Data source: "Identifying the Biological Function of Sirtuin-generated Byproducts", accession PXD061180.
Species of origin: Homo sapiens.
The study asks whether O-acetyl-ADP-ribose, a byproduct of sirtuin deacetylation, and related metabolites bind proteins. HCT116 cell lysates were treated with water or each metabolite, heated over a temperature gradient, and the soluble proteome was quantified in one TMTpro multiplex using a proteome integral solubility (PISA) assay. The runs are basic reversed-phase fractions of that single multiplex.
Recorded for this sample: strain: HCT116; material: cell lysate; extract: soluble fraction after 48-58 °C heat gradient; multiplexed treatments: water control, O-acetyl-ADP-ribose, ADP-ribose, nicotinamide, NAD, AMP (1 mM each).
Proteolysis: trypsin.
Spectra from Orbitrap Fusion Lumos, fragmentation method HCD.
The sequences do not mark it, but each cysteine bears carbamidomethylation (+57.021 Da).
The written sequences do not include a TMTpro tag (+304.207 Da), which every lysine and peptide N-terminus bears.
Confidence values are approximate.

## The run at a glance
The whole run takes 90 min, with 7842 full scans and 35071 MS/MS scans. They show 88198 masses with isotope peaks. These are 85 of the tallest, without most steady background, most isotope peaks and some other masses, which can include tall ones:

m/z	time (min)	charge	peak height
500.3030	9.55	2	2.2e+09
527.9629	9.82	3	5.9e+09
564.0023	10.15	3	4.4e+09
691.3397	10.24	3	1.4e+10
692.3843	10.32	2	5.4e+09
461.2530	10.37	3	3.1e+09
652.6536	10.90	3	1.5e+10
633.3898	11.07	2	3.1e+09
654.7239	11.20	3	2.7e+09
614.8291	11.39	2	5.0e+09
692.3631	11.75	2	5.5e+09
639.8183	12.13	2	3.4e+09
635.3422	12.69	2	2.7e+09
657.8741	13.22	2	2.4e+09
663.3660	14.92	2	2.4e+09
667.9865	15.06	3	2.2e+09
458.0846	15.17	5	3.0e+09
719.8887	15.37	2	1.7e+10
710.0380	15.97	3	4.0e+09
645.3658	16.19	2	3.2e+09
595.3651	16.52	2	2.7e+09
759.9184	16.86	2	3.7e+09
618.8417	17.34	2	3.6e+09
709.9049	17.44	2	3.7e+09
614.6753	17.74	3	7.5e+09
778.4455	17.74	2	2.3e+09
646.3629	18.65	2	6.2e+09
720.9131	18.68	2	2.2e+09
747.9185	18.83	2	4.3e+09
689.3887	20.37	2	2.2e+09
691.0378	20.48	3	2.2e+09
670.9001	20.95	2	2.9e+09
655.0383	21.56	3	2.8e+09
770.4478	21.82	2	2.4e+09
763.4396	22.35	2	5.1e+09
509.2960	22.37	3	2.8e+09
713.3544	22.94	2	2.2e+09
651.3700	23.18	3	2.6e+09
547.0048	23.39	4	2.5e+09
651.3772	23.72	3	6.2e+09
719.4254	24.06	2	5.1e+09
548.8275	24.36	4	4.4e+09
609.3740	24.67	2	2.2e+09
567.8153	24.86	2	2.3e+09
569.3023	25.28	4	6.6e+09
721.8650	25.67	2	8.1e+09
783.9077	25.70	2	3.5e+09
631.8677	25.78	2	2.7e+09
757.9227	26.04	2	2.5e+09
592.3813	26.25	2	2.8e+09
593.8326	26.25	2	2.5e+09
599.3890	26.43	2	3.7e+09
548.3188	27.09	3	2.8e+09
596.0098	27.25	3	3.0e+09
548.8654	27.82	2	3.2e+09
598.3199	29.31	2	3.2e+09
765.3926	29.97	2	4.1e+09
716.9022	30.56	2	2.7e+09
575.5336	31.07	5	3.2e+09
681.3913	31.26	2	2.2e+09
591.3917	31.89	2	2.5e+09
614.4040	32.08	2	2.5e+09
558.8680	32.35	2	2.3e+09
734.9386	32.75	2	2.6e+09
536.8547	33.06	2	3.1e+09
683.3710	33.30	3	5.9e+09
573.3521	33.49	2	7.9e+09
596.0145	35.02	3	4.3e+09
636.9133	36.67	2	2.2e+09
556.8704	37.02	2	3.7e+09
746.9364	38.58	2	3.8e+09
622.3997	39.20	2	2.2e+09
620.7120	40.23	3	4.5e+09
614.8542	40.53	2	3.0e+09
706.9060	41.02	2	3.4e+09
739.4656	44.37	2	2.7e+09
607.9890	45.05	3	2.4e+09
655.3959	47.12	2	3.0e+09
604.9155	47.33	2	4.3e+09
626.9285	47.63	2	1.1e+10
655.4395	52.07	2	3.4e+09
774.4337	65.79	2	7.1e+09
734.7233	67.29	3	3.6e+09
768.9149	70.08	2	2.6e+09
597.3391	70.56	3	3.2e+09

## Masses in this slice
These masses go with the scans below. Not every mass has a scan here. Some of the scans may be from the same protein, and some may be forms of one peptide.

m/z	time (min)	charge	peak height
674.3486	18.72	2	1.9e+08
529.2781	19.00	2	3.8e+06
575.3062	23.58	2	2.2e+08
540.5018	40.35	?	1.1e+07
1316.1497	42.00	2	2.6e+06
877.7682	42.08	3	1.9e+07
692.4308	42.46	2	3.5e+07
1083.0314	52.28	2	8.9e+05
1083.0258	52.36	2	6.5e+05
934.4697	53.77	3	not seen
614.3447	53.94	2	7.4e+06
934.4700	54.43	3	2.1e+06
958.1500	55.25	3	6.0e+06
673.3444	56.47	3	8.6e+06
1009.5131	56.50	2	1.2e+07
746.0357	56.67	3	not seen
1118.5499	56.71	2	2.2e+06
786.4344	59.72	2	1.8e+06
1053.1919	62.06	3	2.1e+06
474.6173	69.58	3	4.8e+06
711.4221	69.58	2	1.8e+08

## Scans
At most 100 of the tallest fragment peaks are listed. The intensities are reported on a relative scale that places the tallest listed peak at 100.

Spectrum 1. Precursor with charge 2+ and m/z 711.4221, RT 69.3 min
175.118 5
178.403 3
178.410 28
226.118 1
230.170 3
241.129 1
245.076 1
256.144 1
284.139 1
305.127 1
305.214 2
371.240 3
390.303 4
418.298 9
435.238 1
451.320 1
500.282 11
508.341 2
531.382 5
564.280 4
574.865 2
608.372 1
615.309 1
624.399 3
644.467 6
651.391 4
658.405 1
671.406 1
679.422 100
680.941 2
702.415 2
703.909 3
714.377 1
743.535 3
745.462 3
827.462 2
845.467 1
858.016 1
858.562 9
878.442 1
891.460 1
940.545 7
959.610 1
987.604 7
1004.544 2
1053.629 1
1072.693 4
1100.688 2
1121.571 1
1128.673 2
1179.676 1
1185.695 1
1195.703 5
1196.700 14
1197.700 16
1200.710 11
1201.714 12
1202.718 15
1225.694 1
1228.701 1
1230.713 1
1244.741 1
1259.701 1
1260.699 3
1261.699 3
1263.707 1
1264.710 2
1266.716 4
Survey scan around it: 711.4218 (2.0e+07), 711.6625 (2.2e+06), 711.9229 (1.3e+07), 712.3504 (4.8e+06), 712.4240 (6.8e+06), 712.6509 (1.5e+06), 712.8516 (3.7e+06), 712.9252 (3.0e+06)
Annotation:
prec-CH4SO++	679.422
y4-CH4SO	500.282
b1	418.298
b5	858.562
y8-CH4SO	940.545
b6	987.604
b3	644.467
b2	531.382
y1	175.118
y4	564.280
a1	390.303
a7	1072.693
b4	743.535
y3-CH4SO	371.240
b7	1100.688
y7-CH4SO	827.462
whole tag	305.214
y8	1004.544
prec-H2O++	702.415
y6-CH4SO	714.377
a6	959.610
y2-NH3	305.127
y5-CH4SO	615.309
y7	891.460
y3	435.238
Peptide: ILLVDEIM(ox)R
How sure: 0.99
Alternative assignments: none in contention
Source protein: T-complex protein 1 subunit zeta (CCT6A, P40227) (or a close relative)

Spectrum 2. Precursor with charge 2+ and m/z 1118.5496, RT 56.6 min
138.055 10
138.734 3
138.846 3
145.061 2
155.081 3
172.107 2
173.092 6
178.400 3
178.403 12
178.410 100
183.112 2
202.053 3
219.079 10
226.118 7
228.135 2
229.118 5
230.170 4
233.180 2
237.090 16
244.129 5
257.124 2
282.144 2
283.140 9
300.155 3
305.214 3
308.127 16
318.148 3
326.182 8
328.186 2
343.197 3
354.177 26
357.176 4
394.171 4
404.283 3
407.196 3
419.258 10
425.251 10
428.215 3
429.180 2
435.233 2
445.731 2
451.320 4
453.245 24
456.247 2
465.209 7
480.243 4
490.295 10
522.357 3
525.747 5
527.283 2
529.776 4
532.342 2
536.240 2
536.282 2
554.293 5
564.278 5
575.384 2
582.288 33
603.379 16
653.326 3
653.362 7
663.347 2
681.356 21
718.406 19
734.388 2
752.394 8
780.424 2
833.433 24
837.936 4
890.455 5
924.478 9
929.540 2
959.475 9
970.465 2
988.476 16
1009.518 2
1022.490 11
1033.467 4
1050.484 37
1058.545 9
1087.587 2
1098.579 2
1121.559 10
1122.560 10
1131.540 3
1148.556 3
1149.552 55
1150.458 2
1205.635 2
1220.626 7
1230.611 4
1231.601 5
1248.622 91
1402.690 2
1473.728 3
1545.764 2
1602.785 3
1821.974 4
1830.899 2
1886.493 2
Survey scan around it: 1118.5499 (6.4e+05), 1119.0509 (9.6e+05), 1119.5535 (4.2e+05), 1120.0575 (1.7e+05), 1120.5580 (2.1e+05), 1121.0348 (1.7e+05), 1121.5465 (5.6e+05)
Annotation:
b9	1248.622
b8	1149.552
b7	1050.484
internal-PGAGA	354.177
internal-PGAGAV	453.245
b5	833.433
b4	718.406
y3	308.127
y2	237.090
b3	603.379
y11	988.476
a7	1022.490
b2	490.295
y2-H2O	219.079
a8 isotope	1122.560
a8	1121.559
b1	419.258
y11-CH4SO	924.478
internal-PGAG	283.140
internal-PGA	226.118
a9	1220.626
y2-CH4SO	173.092
b6	890.455
b9-NH3	1231.601
internal-ID	229.118
y3-CH4SO	244.129
internal-GAVE	357.176
b9-H2O	1230.611
b7-NH3	1033.467
y4	407.196
internal-VAM(ox)	318.148
internal-AID	300.155
internal-PG	155.081
whole tag	305.214
y4-CH4SO	343.197
b12	1473.728
b8-H2O	1131.540
y5	536.240
a3	575.384
internal-VEV	328.186
b11	1402.690
y11-H2O	970.465
internal-GAGA	257.124
internal-GAV	228.135
Peptide: NAIDDGCVVPGAGAVEVAM(ox)A
How sure: 0.99
Alternative assignments: none in contention
Source protein: T-complex protein 1 subunit zeta (CCT6A, P40227)

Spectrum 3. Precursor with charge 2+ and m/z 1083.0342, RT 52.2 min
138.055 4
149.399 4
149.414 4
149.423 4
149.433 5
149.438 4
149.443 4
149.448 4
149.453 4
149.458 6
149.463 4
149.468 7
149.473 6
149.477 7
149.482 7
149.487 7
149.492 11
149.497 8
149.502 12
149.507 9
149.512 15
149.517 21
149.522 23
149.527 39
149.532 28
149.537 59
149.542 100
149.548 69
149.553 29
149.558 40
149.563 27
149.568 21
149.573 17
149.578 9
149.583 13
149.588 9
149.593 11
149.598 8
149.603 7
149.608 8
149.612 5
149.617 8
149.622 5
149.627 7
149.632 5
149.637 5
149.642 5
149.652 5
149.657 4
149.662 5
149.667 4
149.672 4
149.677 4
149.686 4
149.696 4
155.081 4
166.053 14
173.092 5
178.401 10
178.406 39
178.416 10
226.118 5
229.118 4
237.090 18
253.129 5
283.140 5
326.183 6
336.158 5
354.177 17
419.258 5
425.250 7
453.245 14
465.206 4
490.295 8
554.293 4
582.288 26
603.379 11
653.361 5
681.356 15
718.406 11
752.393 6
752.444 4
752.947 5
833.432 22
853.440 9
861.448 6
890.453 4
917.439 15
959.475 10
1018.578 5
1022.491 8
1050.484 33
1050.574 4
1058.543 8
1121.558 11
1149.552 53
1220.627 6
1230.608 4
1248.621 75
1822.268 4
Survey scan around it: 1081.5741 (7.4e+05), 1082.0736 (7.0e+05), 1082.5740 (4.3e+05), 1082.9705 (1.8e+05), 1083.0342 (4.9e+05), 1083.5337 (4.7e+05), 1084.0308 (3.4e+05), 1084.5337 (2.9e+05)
Relative to scan 2, the neutral mass is about 71.03 Da lighter. Recurring here: that scan's b2, b3, b4, b5, b6, b7, b8 and b9. Moved by the same mass: that scan's y2 to 166.053 (y1 here), y3 to 237.090 (y2 here), y4 to 336.158 (y3 here), y5 to 465.206 (y4 here), y11 to 917.439 (y10 here).
Annotation:
b9	1248.621
b8	1149.552
b7	1050.484
b5	833.432
y2	237.090
internal-PGAGA	354.177
y10	917.439
internal-PGAGAV	453.245
y1	166.053
b4	718.406
b3	603.379
a8	1121.558
y10-CH4SO	853.440
b2	490.295
a7	1022.491
a9	1220.627
y2-CH4SO	173.092
internal-PGAG	283.140
b1	419.258
y3	336.158
internal-PGA	226.118
b6	890.453
b9-H2O	1230.608
y4	465.206
Peptide: NAIDDGCVVPGAGAVEVAM(ox)
How sure: 0.99
Alternative assignments: none in contention
Source protein: T-complex protein 1 subunit zeta (CCT6A, P40227)

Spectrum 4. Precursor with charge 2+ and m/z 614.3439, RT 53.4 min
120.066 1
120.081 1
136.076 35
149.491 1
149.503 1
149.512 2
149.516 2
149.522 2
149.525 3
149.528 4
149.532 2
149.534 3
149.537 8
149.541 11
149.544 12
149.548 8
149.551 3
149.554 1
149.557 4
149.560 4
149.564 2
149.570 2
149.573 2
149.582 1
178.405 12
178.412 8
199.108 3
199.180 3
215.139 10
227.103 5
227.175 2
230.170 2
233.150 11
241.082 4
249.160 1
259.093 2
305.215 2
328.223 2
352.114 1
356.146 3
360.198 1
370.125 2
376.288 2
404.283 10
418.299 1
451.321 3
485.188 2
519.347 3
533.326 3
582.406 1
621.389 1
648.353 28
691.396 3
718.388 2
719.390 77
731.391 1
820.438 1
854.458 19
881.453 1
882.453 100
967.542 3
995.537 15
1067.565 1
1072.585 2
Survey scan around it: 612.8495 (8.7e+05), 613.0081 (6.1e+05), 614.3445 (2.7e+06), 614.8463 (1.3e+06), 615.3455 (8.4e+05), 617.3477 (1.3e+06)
Annotation:
b5	882.453
b4	719.390
immonium Y	136.076
b3	648.353
a5	854.458
b6	995.537
y2	233.150
y2-H2O	215.139
b1	404.283
b2	533.326
internal-IL-CO	199.180
a6	967.542
a4	691.396
y3-H2O	328.223
whole tag	305.215
internal-IL	227.175
a1	376.288
y1	120.066
Peptide: VEDAYILT
How sure: 0.99
Alternative assignments: none in contention
Source protein: T-complex protein 1 subunit zeta (CCT6A, P40227)

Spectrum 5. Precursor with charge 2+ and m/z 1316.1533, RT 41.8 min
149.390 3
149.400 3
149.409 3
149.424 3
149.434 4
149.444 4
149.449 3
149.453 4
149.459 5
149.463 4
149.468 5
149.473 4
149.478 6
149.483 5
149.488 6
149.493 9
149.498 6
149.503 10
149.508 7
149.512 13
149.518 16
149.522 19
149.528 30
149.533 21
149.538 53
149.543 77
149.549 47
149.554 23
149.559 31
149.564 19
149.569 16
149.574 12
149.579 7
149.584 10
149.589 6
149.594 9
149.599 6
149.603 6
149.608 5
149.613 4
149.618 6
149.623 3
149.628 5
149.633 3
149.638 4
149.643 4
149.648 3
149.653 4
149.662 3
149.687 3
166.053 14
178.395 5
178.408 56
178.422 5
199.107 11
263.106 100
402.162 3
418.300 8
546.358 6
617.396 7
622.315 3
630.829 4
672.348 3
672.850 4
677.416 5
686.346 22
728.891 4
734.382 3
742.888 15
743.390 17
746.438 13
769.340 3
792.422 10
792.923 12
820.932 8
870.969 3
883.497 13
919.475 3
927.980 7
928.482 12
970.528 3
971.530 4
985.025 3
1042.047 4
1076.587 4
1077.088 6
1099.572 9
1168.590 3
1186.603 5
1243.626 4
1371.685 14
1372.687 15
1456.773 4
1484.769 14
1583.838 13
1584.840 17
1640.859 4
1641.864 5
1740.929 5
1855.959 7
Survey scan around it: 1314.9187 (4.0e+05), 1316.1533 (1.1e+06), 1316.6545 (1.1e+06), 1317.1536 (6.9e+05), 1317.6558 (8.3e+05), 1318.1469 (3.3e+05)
Annotation:
y2	263.106
b11++ isotope	743.390
b12 isotope	1584.840
b11++	742.888
b10 isotope	1372.687
b10	1371.685
b11	1484.769
y1	166.053
b5	883.497
b12	1583.838
b4	746.438
b15++ isotope	928.482
b12++ isotope	792.923
y2-CH4SO	199.107
b12++	792.422
b7	1099.572
b13++	820.932
b1	418.300
b3	617.396
b15++	927.980
b2	546.358
b8	1186.603
b13 isotope	1641.864
b6 isotope	971.530
b9	1243.626
b13	1640.859
a11	1456.773
b6	970.528
b11-NH3++	734.382
internal-ESGQ	402.162
b8-H2O	1168.590
b15-NH3++	919.475
Peptide: IQAEHSESGQLVGVDLNTGEPM(ox)
How sure: 0.90
Alternative assignments: IQAEHSESGQLVGVDLNTGEP(ox)M (0.10)
The doubt is over which residue is modified.
Source protein: T-complex protein 1 subunit zeta (CCT6A, P40227)

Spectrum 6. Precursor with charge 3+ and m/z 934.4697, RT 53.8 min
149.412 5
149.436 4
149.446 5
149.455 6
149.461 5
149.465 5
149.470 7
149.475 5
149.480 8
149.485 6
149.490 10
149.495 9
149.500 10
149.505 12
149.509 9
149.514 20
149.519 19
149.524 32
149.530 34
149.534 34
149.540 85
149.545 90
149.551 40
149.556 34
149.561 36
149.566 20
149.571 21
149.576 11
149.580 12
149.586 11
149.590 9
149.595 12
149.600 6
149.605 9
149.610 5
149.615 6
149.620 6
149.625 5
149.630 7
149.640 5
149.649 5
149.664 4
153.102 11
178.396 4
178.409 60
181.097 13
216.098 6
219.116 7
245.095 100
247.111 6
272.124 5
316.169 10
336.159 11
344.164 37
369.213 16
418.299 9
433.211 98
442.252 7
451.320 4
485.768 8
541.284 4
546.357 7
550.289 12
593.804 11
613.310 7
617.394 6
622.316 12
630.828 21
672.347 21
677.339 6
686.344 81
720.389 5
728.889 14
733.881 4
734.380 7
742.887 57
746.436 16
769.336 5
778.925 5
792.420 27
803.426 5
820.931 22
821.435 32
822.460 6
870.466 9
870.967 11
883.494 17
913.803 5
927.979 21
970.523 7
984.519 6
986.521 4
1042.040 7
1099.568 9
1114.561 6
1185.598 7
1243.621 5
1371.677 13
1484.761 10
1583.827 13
Relative to scan 5, this peptide measures about 170.10 Da heavier. Recurring here: scan 5's b9, b10, b11, b11++, b12, b12++, b13++ and b15++. Shifted by that mass: that scan's y2 to 433.211 (y4 here).
Annotation:
y4	433.211
b10++	686.344
b11++	742.887
internal-PM(ox)V	344.164
b13++ isotope	821.435
b12++	792.420
b13++	820.931
b15++	927.979
b5	883.494
b4	746.436
y4-CH4SO	369.213
b12	1583.827
b10	1371.677
b7++	550.289
b9++	622.316
b8++	593.804
y3	336.159
b14++ isotope	870.967
b11	1484.761
b7	1099.568
b14++	870.466
b1	418.299
b6++	485.768
b5++	442.252
b6	970.523
b11-NH3++	734.380
b2	546.357
b9-H2O++	613.310
b16++	984.519
b10-H2O++	677.339
b3	617.394
b9	1243.621
internal-GVD	272.124
b7-H2O++	541.284
b11-H2O++	733.881
Peptide: IQAEHSESGQLVGVDLNTGEPM(ox)VA
How sure: 0.98
Alternative assignments: none in contention
Source protein: T-complex protein 1 subunit zeta (CCT6A, P40227)

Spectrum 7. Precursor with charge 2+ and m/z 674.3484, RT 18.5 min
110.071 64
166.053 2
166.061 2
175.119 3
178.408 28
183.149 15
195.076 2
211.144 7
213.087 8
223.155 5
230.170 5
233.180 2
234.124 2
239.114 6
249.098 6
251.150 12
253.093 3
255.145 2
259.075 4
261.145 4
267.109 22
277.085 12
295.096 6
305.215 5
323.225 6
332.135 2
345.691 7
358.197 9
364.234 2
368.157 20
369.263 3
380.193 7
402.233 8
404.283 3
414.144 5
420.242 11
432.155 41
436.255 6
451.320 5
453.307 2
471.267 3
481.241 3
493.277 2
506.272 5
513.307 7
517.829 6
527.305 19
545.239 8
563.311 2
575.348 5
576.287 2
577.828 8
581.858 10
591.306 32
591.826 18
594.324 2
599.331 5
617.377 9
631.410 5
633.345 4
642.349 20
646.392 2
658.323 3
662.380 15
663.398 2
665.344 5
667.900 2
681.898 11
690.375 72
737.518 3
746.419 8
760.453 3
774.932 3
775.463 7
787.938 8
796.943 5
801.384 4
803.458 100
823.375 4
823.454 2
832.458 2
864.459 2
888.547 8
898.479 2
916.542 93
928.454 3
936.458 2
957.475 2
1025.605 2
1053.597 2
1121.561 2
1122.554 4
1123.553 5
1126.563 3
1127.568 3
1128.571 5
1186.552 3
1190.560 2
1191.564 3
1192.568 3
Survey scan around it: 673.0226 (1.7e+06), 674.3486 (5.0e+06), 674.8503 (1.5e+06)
Annotation:
b5	803.458
b6	916.542
b4	690.375
immonium H	110.071
y3	432.155
b3	591.306
internal-HE	267.109
y3-CH4SO	368.157
prec-CH4SO++	642.349
b7++	527.305
b8++	591.826
a4	662.380
y2-H2O	277.085
internal-LH	251.150
b1	420.242
y4	545.239
a6	888.547
a5	775.463
internal-LHE	380.193
internal-HE-CO	239.114
y2	295.096
internal-HE-H2O	249.098
y3-H2O	414.144
prec-H2O++	665.344
whole tag	305.215
internal-LH-CO	223.155
y4-CH4SO	481.241
y5	658.323
y8	928.454
internal-LLH	364.234
y8-CH4SO	864.459
a3	563.311
y1	166.053
y5-CH4SO	594.324
a7	1025.605
b7	1053.597
internal-LLHE	493.277
Peptide: DGNVLLHEM(ox)
How sure: 0.99
Alternative assignments: none in contention
Source protein: T-complex protein 1 subunit zeta (CCT6A, P40227)

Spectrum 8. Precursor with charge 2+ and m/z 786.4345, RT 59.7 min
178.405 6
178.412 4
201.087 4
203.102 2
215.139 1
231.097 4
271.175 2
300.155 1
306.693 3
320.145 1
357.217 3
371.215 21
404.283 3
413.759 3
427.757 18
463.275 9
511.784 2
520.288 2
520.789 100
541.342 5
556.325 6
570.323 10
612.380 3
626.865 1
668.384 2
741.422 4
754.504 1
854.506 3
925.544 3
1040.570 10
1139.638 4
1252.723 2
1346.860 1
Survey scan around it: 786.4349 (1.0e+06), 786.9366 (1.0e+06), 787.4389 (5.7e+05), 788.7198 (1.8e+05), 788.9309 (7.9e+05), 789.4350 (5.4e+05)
Annotation:
b7++	520.789
b7	1040.570
b8++	570.323
b6++	463.275
b2	541.342
b4	741.422
y2-H2O	201.087
b8	1139.638
internal-TE	231.097
b3	612.380
b1	404.283
b5	854.506
b6	925.544
internal-TE-CO	203.102
b7-H2O++	511.784
b10-H2O++	668.384
b9	1252.723
y3	320.145
b9++	626.865
internal-LT	215.139
internal-LAD	300.155
Peptide: VHAELADVLTEA
How sure: 0.99
Alternative assignments: none in contention
Source protein: T-complex protein 1 subunit zeta (CCT6A, P40227)

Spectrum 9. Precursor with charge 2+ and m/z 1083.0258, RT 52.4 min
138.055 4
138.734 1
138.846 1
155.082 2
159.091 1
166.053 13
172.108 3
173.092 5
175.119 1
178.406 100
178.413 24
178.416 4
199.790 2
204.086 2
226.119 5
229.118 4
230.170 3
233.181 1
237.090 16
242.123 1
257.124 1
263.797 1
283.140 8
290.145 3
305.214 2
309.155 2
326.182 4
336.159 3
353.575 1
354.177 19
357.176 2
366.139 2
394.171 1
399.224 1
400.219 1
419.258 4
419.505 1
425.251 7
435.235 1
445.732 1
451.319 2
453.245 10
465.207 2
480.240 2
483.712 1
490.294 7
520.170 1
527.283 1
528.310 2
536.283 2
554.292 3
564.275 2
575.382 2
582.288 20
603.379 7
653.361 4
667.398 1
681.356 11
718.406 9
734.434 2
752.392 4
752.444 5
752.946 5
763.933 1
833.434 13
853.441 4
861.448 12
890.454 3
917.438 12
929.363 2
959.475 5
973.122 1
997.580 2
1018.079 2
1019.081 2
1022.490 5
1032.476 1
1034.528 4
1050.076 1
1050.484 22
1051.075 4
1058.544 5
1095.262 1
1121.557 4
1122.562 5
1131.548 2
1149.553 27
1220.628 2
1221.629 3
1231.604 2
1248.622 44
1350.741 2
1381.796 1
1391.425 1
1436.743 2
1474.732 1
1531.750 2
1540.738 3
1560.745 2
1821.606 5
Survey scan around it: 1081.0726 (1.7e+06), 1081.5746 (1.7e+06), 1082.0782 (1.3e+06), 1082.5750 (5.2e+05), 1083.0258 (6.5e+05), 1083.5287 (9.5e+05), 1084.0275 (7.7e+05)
Same precursor as scan 3 and at about the same time. Recurring here: scan 3's b6, b7, b8, b9, y1, y2, y3 and y10.
Annotation:
b9	1248.622
b8	1149.553
b7	1050.484
internal-PGAGA	354.177
y2	237.090
b5	833.434
y1	166.053
y10	917.438
internal-PGAGAV	453.245
b4	718.406
internal-PGAG	283.140
b3	603.379
b2	490.294
a8 isotope	1122.562
internal-PGA	226.119
y2-CH4SO	173.092
a7	1022.490
a8	1121.557
b1	419.258
y10-CH4SO	853.441
y3	336.159
b6	890.454
whole tag	305.214
b9-NH3	1231.604
internal-GAVE	357.176
y5	564.275
a3	575.382
b8-H2O	1131.548
a9	1220.628
b7-H2O	1032.476
internal-GAGA	257.124
internal-AVEV	399.224
Peptide: NAIDDGCVVPGAGAVEVAM(ox)
How sure: 0.99
Alternative assignments: none in contention
Source protein: T-complex protein 1 subunit zeta (CCT6A, P40227)

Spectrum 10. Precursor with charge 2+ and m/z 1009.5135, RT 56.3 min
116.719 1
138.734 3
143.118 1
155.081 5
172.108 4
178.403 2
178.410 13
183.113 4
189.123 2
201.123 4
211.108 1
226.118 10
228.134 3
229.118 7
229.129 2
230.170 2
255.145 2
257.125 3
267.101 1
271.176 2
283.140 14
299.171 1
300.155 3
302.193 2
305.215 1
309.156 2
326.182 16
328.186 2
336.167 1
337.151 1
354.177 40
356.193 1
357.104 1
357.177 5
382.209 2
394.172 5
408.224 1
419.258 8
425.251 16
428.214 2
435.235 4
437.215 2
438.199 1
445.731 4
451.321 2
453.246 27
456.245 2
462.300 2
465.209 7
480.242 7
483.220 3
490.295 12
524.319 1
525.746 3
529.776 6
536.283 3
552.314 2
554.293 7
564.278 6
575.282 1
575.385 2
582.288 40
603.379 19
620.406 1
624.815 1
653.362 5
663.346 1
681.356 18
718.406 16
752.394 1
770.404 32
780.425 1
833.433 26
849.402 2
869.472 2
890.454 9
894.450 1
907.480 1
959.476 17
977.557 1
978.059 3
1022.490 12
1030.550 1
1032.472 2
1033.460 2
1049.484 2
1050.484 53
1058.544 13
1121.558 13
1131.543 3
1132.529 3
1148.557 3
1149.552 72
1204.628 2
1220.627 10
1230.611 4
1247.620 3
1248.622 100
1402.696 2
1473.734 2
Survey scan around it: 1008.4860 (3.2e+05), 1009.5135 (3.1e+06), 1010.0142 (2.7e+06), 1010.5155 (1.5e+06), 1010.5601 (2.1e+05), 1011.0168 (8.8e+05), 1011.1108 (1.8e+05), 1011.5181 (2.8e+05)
Relative to scan 9, this peptide measures about 147.02 Da lighter. The peaks in common include scan 9's b2, b3, b4, b5, b6, b7, b8 and b9. Moved by the same mass: that scan's y10 to 770.404 (y9 here).
Annotation:
b9	1248.622
b8	1149.552
b7	1050.484
internal-PGAGA	354.177
y9	770.404
internal-PGAGAV	453.246
b5	833.433
b3	603.379
b4	718.406
internal-PGAG	283.140
a8	1121.558
b2	490.295
a7	1022.490
a9	1220.627
internal-PGA	226.118
b6	890.454
b1	419.258
internal-ID	229.118
internal-GAVE	357.177
internal-PG	155.081
b9-H2O	1230.611
internal-ID-CO	201.123
internal-GAGA	257.125
b8-H2O	1131.543
y3-H2O	300.155
internal-GAV	228.134
b8-NH3	1132.529
y2	189.123
b7-NH3	1033.460
b11	1402.696
b7-H2O	1032.472
a3	575.385
a2	462.300
internal-VEV	328.186
b12	1473.734
y10	869.472
internal-AGAV	299.171
y9-H2O	752.394
whole tag	305.215
Peptide: NAIDDGCVVPGAGAVEVA
How sure: 0.99
Alternative assignments: none in contention
Source protein: T-complex protein 1 subunit zeta (CCT6A, P40227)

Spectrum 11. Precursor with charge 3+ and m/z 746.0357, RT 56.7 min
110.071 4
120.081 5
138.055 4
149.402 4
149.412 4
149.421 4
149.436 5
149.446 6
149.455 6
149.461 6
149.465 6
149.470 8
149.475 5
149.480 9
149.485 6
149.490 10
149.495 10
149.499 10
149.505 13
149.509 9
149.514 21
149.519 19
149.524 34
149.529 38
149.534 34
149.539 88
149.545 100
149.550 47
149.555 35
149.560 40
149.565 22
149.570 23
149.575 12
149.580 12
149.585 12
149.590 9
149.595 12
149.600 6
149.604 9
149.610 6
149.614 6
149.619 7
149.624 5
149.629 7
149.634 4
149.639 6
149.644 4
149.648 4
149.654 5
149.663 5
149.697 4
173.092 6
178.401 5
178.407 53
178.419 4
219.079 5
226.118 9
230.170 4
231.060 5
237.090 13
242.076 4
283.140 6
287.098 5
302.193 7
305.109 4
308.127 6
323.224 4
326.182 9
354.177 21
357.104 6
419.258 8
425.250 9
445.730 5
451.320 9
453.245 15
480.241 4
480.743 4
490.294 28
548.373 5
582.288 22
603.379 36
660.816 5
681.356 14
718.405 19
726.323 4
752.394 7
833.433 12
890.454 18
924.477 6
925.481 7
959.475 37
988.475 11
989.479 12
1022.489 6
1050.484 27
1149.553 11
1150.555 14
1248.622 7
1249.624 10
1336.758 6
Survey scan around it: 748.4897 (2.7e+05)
The same neutral mass as scan 2, at another charge and at about the same time. Shared peaks include scan 2's b5, b6, b7, b8, b9, y2, y3 and y11.
Annotation:
b3	603.379
b2	490.294
b7	1050.484
b4	718.405
b6	890.454
b8 isotope	1150.555
y2	237.090
y11 isotope	989.479
b5	833.433
y11	988.475
b8	1149.553
b9 isotope	1249.624
b1	419.258
b9	1248.622
a7	1022.489
y2-CH4SO	173.092
y11-CH4SO	924.477
y3	308.127
y2-H2O	219.079
Peptide: NAIDDGCVVPGAGAVEVAM(ox)A
How sure: 0.90
Alternative assignments: none in contention
Source protein: T-complex protein 1 subunit zeta (CCT6A, P40227)

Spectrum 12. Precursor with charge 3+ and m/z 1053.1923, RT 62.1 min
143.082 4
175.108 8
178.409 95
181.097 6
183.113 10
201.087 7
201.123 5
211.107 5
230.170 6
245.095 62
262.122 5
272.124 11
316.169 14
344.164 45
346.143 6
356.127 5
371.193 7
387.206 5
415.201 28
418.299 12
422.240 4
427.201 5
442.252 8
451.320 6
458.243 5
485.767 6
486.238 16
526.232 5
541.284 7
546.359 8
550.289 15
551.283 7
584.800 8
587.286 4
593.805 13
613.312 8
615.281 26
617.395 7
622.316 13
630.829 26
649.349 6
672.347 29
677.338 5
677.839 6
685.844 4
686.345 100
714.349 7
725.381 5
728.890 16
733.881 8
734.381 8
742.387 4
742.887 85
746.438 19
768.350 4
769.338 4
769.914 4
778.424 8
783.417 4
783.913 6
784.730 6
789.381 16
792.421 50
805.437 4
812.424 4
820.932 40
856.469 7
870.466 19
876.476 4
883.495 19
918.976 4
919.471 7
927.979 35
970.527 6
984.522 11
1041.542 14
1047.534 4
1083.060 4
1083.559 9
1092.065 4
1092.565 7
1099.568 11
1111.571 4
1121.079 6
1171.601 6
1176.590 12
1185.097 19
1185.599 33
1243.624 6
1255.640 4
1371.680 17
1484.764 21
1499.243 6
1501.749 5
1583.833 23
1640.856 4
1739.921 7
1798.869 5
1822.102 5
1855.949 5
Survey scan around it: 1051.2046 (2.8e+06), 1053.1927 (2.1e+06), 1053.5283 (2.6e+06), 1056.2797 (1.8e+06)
Against scan 6, the neutral mass is about 356.17 Da heavier. Recurring here: that scan's b11, b11++, b12, b12++, b13++, b14++, b15++ and b16++. Moved by the same mass: scan 6's y4 to 789.381 (y8 here).
Annotation:
b10++	686.345
b11++	742.887
internal-PM(ox)	245.095
b12++	792.421
internal-PM(ox)V	344.164
b13++	820.932
b15++	927.979
b20++ isotope	1185.599
internal-PM(ox)VA	415.201
internal-PM(ox)VAAE	615.281
b12	1583.833
b11	1484.764
b14++	870.466
b5	883.495
b4	746.438
b20++	1185.097
b10	1371.680
y8	789.381
internal-PM(ox)VAA	486.238
b7++	550.289
b17++	1041.542
b8++	593.805
b9++	622.316
b20-NH3++	1176.590
b1	418.299
b7	1099.568
b16++	984.522
internal-GVD	272.124
b18-NH3++	1083.559
b2	546.359
b11-H2O++ isotope	734.381
b9-H2O++	613.312
b11-H2O++	733.881
b5++	442.252
b8-H2O++	584.800
y2	175.108
b7-H2O++	541.284
internal-AE	201.087
b3	617.395
internal-VGVD	371.193
b15-NH3++	919.471
b14	1739.921
b18++ isotope	1092.565
b10-H2O++ isotope	677.839
b6	970.527
b6++	485.767
b9	1243.624
b12-NH3++	783.913
y8-CH4SO	725.381
b10-H2O++	677.338
b19-H2O++	1111.571
b13	1640.856
b18-H2O++	1083.060
b12-H2O++	783.417
internal-AA	143.082
b18++	1092.065
b15-H2O++	918.976
b13-NH3++	812.424
Peptide: IQAEHSESGQLVGVDLNTGEPM(ox)VAAEVG
How sure: 0.98
Alternative assignments: none in contention
Source protein: T-complex protein 1 subunit zeta (CCT6A, P40227)

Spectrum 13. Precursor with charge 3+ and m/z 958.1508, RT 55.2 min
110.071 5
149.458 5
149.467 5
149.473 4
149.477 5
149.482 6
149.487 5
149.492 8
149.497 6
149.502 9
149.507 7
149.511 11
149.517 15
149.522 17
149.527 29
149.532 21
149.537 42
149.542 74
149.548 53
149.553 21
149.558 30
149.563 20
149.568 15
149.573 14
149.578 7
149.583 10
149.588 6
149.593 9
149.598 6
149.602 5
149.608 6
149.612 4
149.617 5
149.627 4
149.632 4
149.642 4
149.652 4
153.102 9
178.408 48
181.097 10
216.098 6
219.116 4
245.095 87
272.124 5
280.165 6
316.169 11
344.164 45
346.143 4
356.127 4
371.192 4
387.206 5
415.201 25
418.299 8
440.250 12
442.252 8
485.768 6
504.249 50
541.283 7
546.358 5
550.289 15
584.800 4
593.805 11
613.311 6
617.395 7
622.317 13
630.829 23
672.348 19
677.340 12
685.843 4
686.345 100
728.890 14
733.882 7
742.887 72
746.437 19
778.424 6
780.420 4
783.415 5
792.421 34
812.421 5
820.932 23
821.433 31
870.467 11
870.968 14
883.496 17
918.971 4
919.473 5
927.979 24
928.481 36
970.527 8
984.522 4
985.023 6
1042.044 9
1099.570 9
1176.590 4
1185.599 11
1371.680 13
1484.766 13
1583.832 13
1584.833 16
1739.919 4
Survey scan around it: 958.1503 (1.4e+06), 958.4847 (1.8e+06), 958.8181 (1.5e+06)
Against scan 6, the neutral mass is about 71.04 Da heavier. Shared peaks include scan 6's b11, b11++, b12, b12++, b13++, b14++, b15++ and b16++. Shifted by that mass: that scan's y4 to 504.249 (y5 here).
Annotation:
b10++	686.345
b11++	742.887
y5	504.249
internal-PM(ox)V	344.164
b15++ isotope	928.481
b12++	792.421
b13++ isotope	821.433
internal-PM(ox)VA	415.201
b15++	927.979
b13++	820.932
b4	746.437
b5	883.496
b12 isotope	1584.833
b7++	550.289
b14++ isotope	870.968
b12	1583.832
b9++	622.317
b10	1371.680
b11	1484.766
y5-CH4SO	440.250
b10-H2O++	677.340
b8++	593.805
b14++	870.467
b7	1099.570
b1	418.299
b6	970.527
b5++	442.252
b7-H2O++	541.283
b3	617.395
b11-H2O++	733.882
b6++	485.768
b9-H2O++	613.311
b16++ isotope	985.023
immonium H	110.071
b12-H2O++	783.415
b15-NH3++	919.473
b2	546.358
b13-NH3++	812.421
internal-GVD	272.124
b8-H2O++	584.800
b16++	984.522
b20-NH3++	1176.590
b15-H2O++	918.971
b14	1739.919
internal-VGVD	371.192
Peptide: IQAEHSESGQLVGVDLNTGEPM(ox)VAA
How sure: 0.98
Alternative assignments: none in contention
Source protein: T-complex protein 1 subunit zeta (CCT6A, P40227)

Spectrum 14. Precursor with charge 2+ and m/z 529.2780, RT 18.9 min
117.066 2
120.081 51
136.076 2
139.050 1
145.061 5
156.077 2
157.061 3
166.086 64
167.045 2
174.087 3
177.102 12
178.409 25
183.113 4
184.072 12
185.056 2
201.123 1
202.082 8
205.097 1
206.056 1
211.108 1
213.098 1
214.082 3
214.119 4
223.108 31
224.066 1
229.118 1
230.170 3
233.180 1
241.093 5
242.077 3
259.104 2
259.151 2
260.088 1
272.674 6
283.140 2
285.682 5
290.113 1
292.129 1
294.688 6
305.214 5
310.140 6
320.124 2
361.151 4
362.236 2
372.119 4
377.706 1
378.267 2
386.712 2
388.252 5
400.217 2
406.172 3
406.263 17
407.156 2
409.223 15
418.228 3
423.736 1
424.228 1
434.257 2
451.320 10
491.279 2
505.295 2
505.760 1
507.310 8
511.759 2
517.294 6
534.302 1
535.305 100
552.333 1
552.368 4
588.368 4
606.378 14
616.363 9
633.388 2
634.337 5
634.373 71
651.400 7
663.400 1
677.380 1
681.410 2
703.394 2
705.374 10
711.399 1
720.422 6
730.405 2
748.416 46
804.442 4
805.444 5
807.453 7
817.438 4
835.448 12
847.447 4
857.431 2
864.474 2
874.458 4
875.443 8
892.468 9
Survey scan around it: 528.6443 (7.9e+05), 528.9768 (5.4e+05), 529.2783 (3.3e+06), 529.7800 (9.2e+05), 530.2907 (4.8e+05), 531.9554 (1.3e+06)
Annotation:
b2	535.305
b3	634.373
y1	166.086
immonium F	120.081
b4	748.416
y2	223.108
b1	406.263
a3	606.378
internal-NS-H2O	184.072
b5	835.448
b6	892.468
b3-H2O	616.363
b6-NH3	875.443
internal-NS	202.082
a2	507.310
a5	807.453
b2-H2O	517.294
a4	720.422
y3	310.140
whole tag	305.214
internal-NSG-H2O	241.093
internal-SG	145.061
internal-VN	214.119
b6-H2O	874.458
b5-H2O	817.438
internal-NS-CO	174.087
y4-H2O	406.172
internal-SG-CO	117.066
y4-NH3	407.156
b4-H2O	730.405
internal-NSG	259.104
a1	378.267
a6	864.474
internal-EV-CO	201.123
y3-H2O	292.129
y2-H2O	205.097
internal-EV-H2O	211.108
internal-EV	229.118
Peptide: TEVNSGF
How sure: 0.99
Alternative assignments: none in contention
Source protein: T-complex protein 1 subunit zeta (CCT6A, P40227) (or a close relative)

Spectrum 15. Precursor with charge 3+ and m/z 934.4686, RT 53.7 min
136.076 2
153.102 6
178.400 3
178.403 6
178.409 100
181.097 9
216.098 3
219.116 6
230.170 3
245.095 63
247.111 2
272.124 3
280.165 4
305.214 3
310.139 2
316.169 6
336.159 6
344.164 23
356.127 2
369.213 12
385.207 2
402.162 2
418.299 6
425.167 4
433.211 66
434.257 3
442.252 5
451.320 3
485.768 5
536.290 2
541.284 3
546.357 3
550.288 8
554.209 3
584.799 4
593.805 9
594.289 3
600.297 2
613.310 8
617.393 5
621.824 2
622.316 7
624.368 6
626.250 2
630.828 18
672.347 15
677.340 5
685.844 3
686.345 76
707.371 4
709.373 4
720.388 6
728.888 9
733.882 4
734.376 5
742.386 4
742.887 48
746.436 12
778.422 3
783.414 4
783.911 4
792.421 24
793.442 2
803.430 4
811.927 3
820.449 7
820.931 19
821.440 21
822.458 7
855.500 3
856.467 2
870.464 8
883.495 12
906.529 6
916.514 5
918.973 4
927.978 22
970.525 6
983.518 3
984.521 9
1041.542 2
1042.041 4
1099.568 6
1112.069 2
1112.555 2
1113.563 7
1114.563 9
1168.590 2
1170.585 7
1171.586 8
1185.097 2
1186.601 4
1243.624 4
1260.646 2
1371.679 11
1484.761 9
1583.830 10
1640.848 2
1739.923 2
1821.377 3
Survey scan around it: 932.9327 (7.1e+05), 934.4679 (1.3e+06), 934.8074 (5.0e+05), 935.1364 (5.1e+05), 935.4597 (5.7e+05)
Same precursor as scan 6 and at about the same time. Recurring here: that scan's b12, b12++, b13++, b14++, b15++, b16++, y3 and y4.
Annotation:
b10++	686.345
y4	433.211
internal-PM(ox)	245.095
b11++	742.887
b12++	792.421
internal-PM(ox)V	344.164
b15++	927.978
b13++ isotope	821.440
b13++	820.931
b4	746.436
y4-CH4SO	369.213
b5	883.495
b10	1371.679
b12	1583.830
b16++	984.521
b11	1484.761
b8++	593.805
b14++	870.464
b7++	550.288
b9-H2O++	613.310
b9++	622.316
b7	1099.568
b6	970.525
b1	418.299
y3	336.159
internal-M(ox)V-CO	219.116
b6++	485.768
b5++	442.252
b3	617.393
b10-H2O++	677.340
b11-NH3++	734.376
b8	1186.601
b12-NH3++	783.911
b11-H2O++	733.882
b8-H2O++	584.799
b9	1243.624
b12-H2O++	783.414
b15-H2O++	918.973
b17++ isotope	1042.041
internal-NT	216.098
whole tag	305.214
b13-H2O++	811.927
a5	855.500
internal-GVD	272.124
b2	546.357
b7-H2O++	541.284
b14	1739.923
b13	1640.848
b19-NH3++	1112.069
b17++	1041.542
b8-H2O	1168.590
internal-ESGQ	402.162
b20++	1185.097
internal-GVDL	385.207
internal-M(ox)V	247.111
Peptide: IQAEHSESGQLVGVDLNTGEPM(ox)VA
How sure: 0.99
Alternative assignments: none in contention
Source protein: T-complex protein 1 subunit zeta (CCT6A, P40227)

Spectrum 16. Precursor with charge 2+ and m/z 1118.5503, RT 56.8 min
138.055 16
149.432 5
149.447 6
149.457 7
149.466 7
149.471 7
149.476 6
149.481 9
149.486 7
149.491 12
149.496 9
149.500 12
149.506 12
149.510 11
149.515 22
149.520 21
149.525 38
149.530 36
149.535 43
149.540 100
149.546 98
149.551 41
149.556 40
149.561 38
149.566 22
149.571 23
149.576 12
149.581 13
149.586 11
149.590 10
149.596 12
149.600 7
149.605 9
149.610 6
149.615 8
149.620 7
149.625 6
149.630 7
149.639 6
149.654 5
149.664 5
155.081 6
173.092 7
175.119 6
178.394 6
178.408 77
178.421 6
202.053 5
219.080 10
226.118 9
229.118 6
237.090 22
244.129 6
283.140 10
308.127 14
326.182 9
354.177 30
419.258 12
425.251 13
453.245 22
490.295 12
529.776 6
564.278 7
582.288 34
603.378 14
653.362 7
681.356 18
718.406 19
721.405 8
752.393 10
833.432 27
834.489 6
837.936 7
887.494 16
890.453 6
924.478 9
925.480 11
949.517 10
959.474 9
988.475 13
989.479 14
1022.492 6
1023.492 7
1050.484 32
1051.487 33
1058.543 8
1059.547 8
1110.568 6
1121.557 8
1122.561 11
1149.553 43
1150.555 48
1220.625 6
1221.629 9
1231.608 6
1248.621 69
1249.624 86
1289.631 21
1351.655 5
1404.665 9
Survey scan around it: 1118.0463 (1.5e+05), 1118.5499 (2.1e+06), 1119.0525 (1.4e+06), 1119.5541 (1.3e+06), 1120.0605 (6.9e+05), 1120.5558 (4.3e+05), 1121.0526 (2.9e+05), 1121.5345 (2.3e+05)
The same neutral mass as scan 11, in a different charge state and at about the same time. Recurring here: that scan's b5, b6, b7, b8, b9, y2, y3 and y11.
Annotation:
b9 isotope	1249.624
b9	1248.621
b8 isotope	1150.555
b8	1149.553
b7 isotope	1051.487
b7	1050.484
b5	833.432
y2	237.090
b4	718.406
y3	308.127
b3	603.378
y11 isotope	989.479
y11	988.475
b1	419.258
b2	490.295
a8 isotope	1122.561
y2-H2O	219.080
y11-CH4SO	924.478
a8	1121.557
y2-CH4SO	173.092
a7 isotope	1023.492
a7	1022.492
b6	890.453
a9	1220.625
y3-CH4SO	244.129
Peptide: NAIDDGCVVPGAGAVEVAM(ox)A
How sure: 0.99
Alternative assignments: none in contention
Source protein: T-complex protein 1 subunit zeta (CCT6A, P40227)

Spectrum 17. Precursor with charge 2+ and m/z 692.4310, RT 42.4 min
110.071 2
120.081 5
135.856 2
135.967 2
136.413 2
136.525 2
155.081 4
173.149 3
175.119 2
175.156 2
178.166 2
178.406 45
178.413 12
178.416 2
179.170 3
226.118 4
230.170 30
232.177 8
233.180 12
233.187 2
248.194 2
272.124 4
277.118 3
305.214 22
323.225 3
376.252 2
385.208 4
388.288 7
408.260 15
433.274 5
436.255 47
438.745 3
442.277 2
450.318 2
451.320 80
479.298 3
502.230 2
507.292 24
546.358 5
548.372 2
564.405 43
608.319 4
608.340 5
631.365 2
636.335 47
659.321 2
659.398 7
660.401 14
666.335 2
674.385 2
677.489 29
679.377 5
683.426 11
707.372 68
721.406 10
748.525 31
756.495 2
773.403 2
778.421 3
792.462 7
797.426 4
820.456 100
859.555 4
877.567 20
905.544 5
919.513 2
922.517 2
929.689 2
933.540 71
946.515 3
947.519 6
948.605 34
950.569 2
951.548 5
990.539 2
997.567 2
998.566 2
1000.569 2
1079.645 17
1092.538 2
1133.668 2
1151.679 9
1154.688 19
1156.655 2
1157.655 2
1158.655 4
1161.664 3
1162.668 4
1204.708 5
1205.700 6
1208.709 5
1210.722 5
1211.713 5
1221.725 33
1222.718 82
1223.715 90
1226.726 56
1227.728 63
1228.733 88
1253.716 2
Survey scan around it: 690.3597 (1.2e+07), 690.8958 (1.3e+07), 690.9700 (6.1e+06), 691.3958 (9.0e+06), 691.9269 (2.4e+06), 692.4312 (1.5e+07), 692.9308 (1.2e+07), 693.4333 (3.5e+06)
Annotation:
b5	820.456
y1	451.320
b6	933.540
b4	707.372
b3	636.335
b1	436.255
y2	564.405
y6	948.605
y4	748.525
y3	677.489
b2	507.292
whole tag	305.214
y5	877.567
a1	408.260
prec-H2O++	683.426
a5	792.462
a6	905.544
a3	608.340
a4	679.377
y5-H2O	859.555
internal-AEA	272.124
internal-AEAL	385.208
a2	479.298
Peptide: MAEALIK
How sure: 0.98
Alternative assignments: none in contention
Source protein: T-complex protein 1 subunit zeta (CCT6A, P40227) (or a close relative)

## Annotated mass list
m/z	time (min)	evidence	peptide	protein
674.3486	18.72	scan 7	DGNVLLHEM(ox)	CCT6A
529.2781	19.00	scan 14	TEVNSGF	CCT6A (or a close relative)
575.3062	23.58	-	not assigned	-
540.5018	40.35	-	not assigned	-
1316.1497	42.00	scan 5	IQAEHSESGQLVGVDLNTGEPM(ox) (site uncertain)	CCT6A
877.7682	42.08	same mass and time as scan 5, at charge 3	IQAEHSESGQLVGVDLNTGEPM(ox) (site uncertain)	CCT6A
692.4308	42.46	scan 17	MAEALIK	CCT6A (or a close relative)
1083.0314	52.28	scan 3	NAIDDGCVVPGAGAVEVAM(ox)	CCT6A
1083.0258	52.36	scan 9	NAIDDGCVVPGAGAVEVAM(ox)	CCT6A
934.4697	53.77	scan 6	IQAEHSESGQLVGVDLNTGEPM(ox)VA	CCT6A
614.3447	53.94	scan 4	VEDAYILT	CCT6A
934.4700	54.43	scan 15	IQAEHSESGQLVGVDLNTGEPM(ox)VA	CCT6A
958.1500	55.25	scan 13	IQAEHSESGQLVGVDLNTGEPM(ox)VAA	CCT6A
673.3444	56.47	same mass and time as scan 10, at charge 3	NAIDDGCVVPGAGAVEVA	CCT6A
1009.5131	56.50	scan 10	NAIDDGCVVPGAGAVEVA	CCT6A
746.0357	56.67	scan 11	NAIDDGCVVPGAGAVEVAM(ox)A	CCT6A
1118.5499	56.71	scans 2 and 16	NAIDDGCVVPGAGAVEVAM(ox)A	CCT6A
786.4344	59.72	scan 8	VHAELADVLTEA	CCT6A
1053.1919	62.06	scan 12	IQAEHSESGQLVGVDLNTGEPM(ox)VAAEVG	CCT6A
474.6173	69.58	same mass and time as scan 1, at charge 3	ILLVDEIM(ox)R	CCT6A (or a close relative)
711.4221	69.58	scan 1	ILLVDEIM(ox)R	CCT6A (or a close relative)

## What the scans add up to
- Scans 1, 2, 3, 4, 5, 6, 7, 8, 9, 10, 11, 12, 13, 14, 15, 16 and 17: 13 peptides of T-complex protein 1 subunit zeta (CCT6A, P40227). These scans cover residues 59-67, 160-171, 225-232, 242-248, 400-424, 466-493 and 515-523 of its 531 residues. 3 of the peptides could also come from a close relative.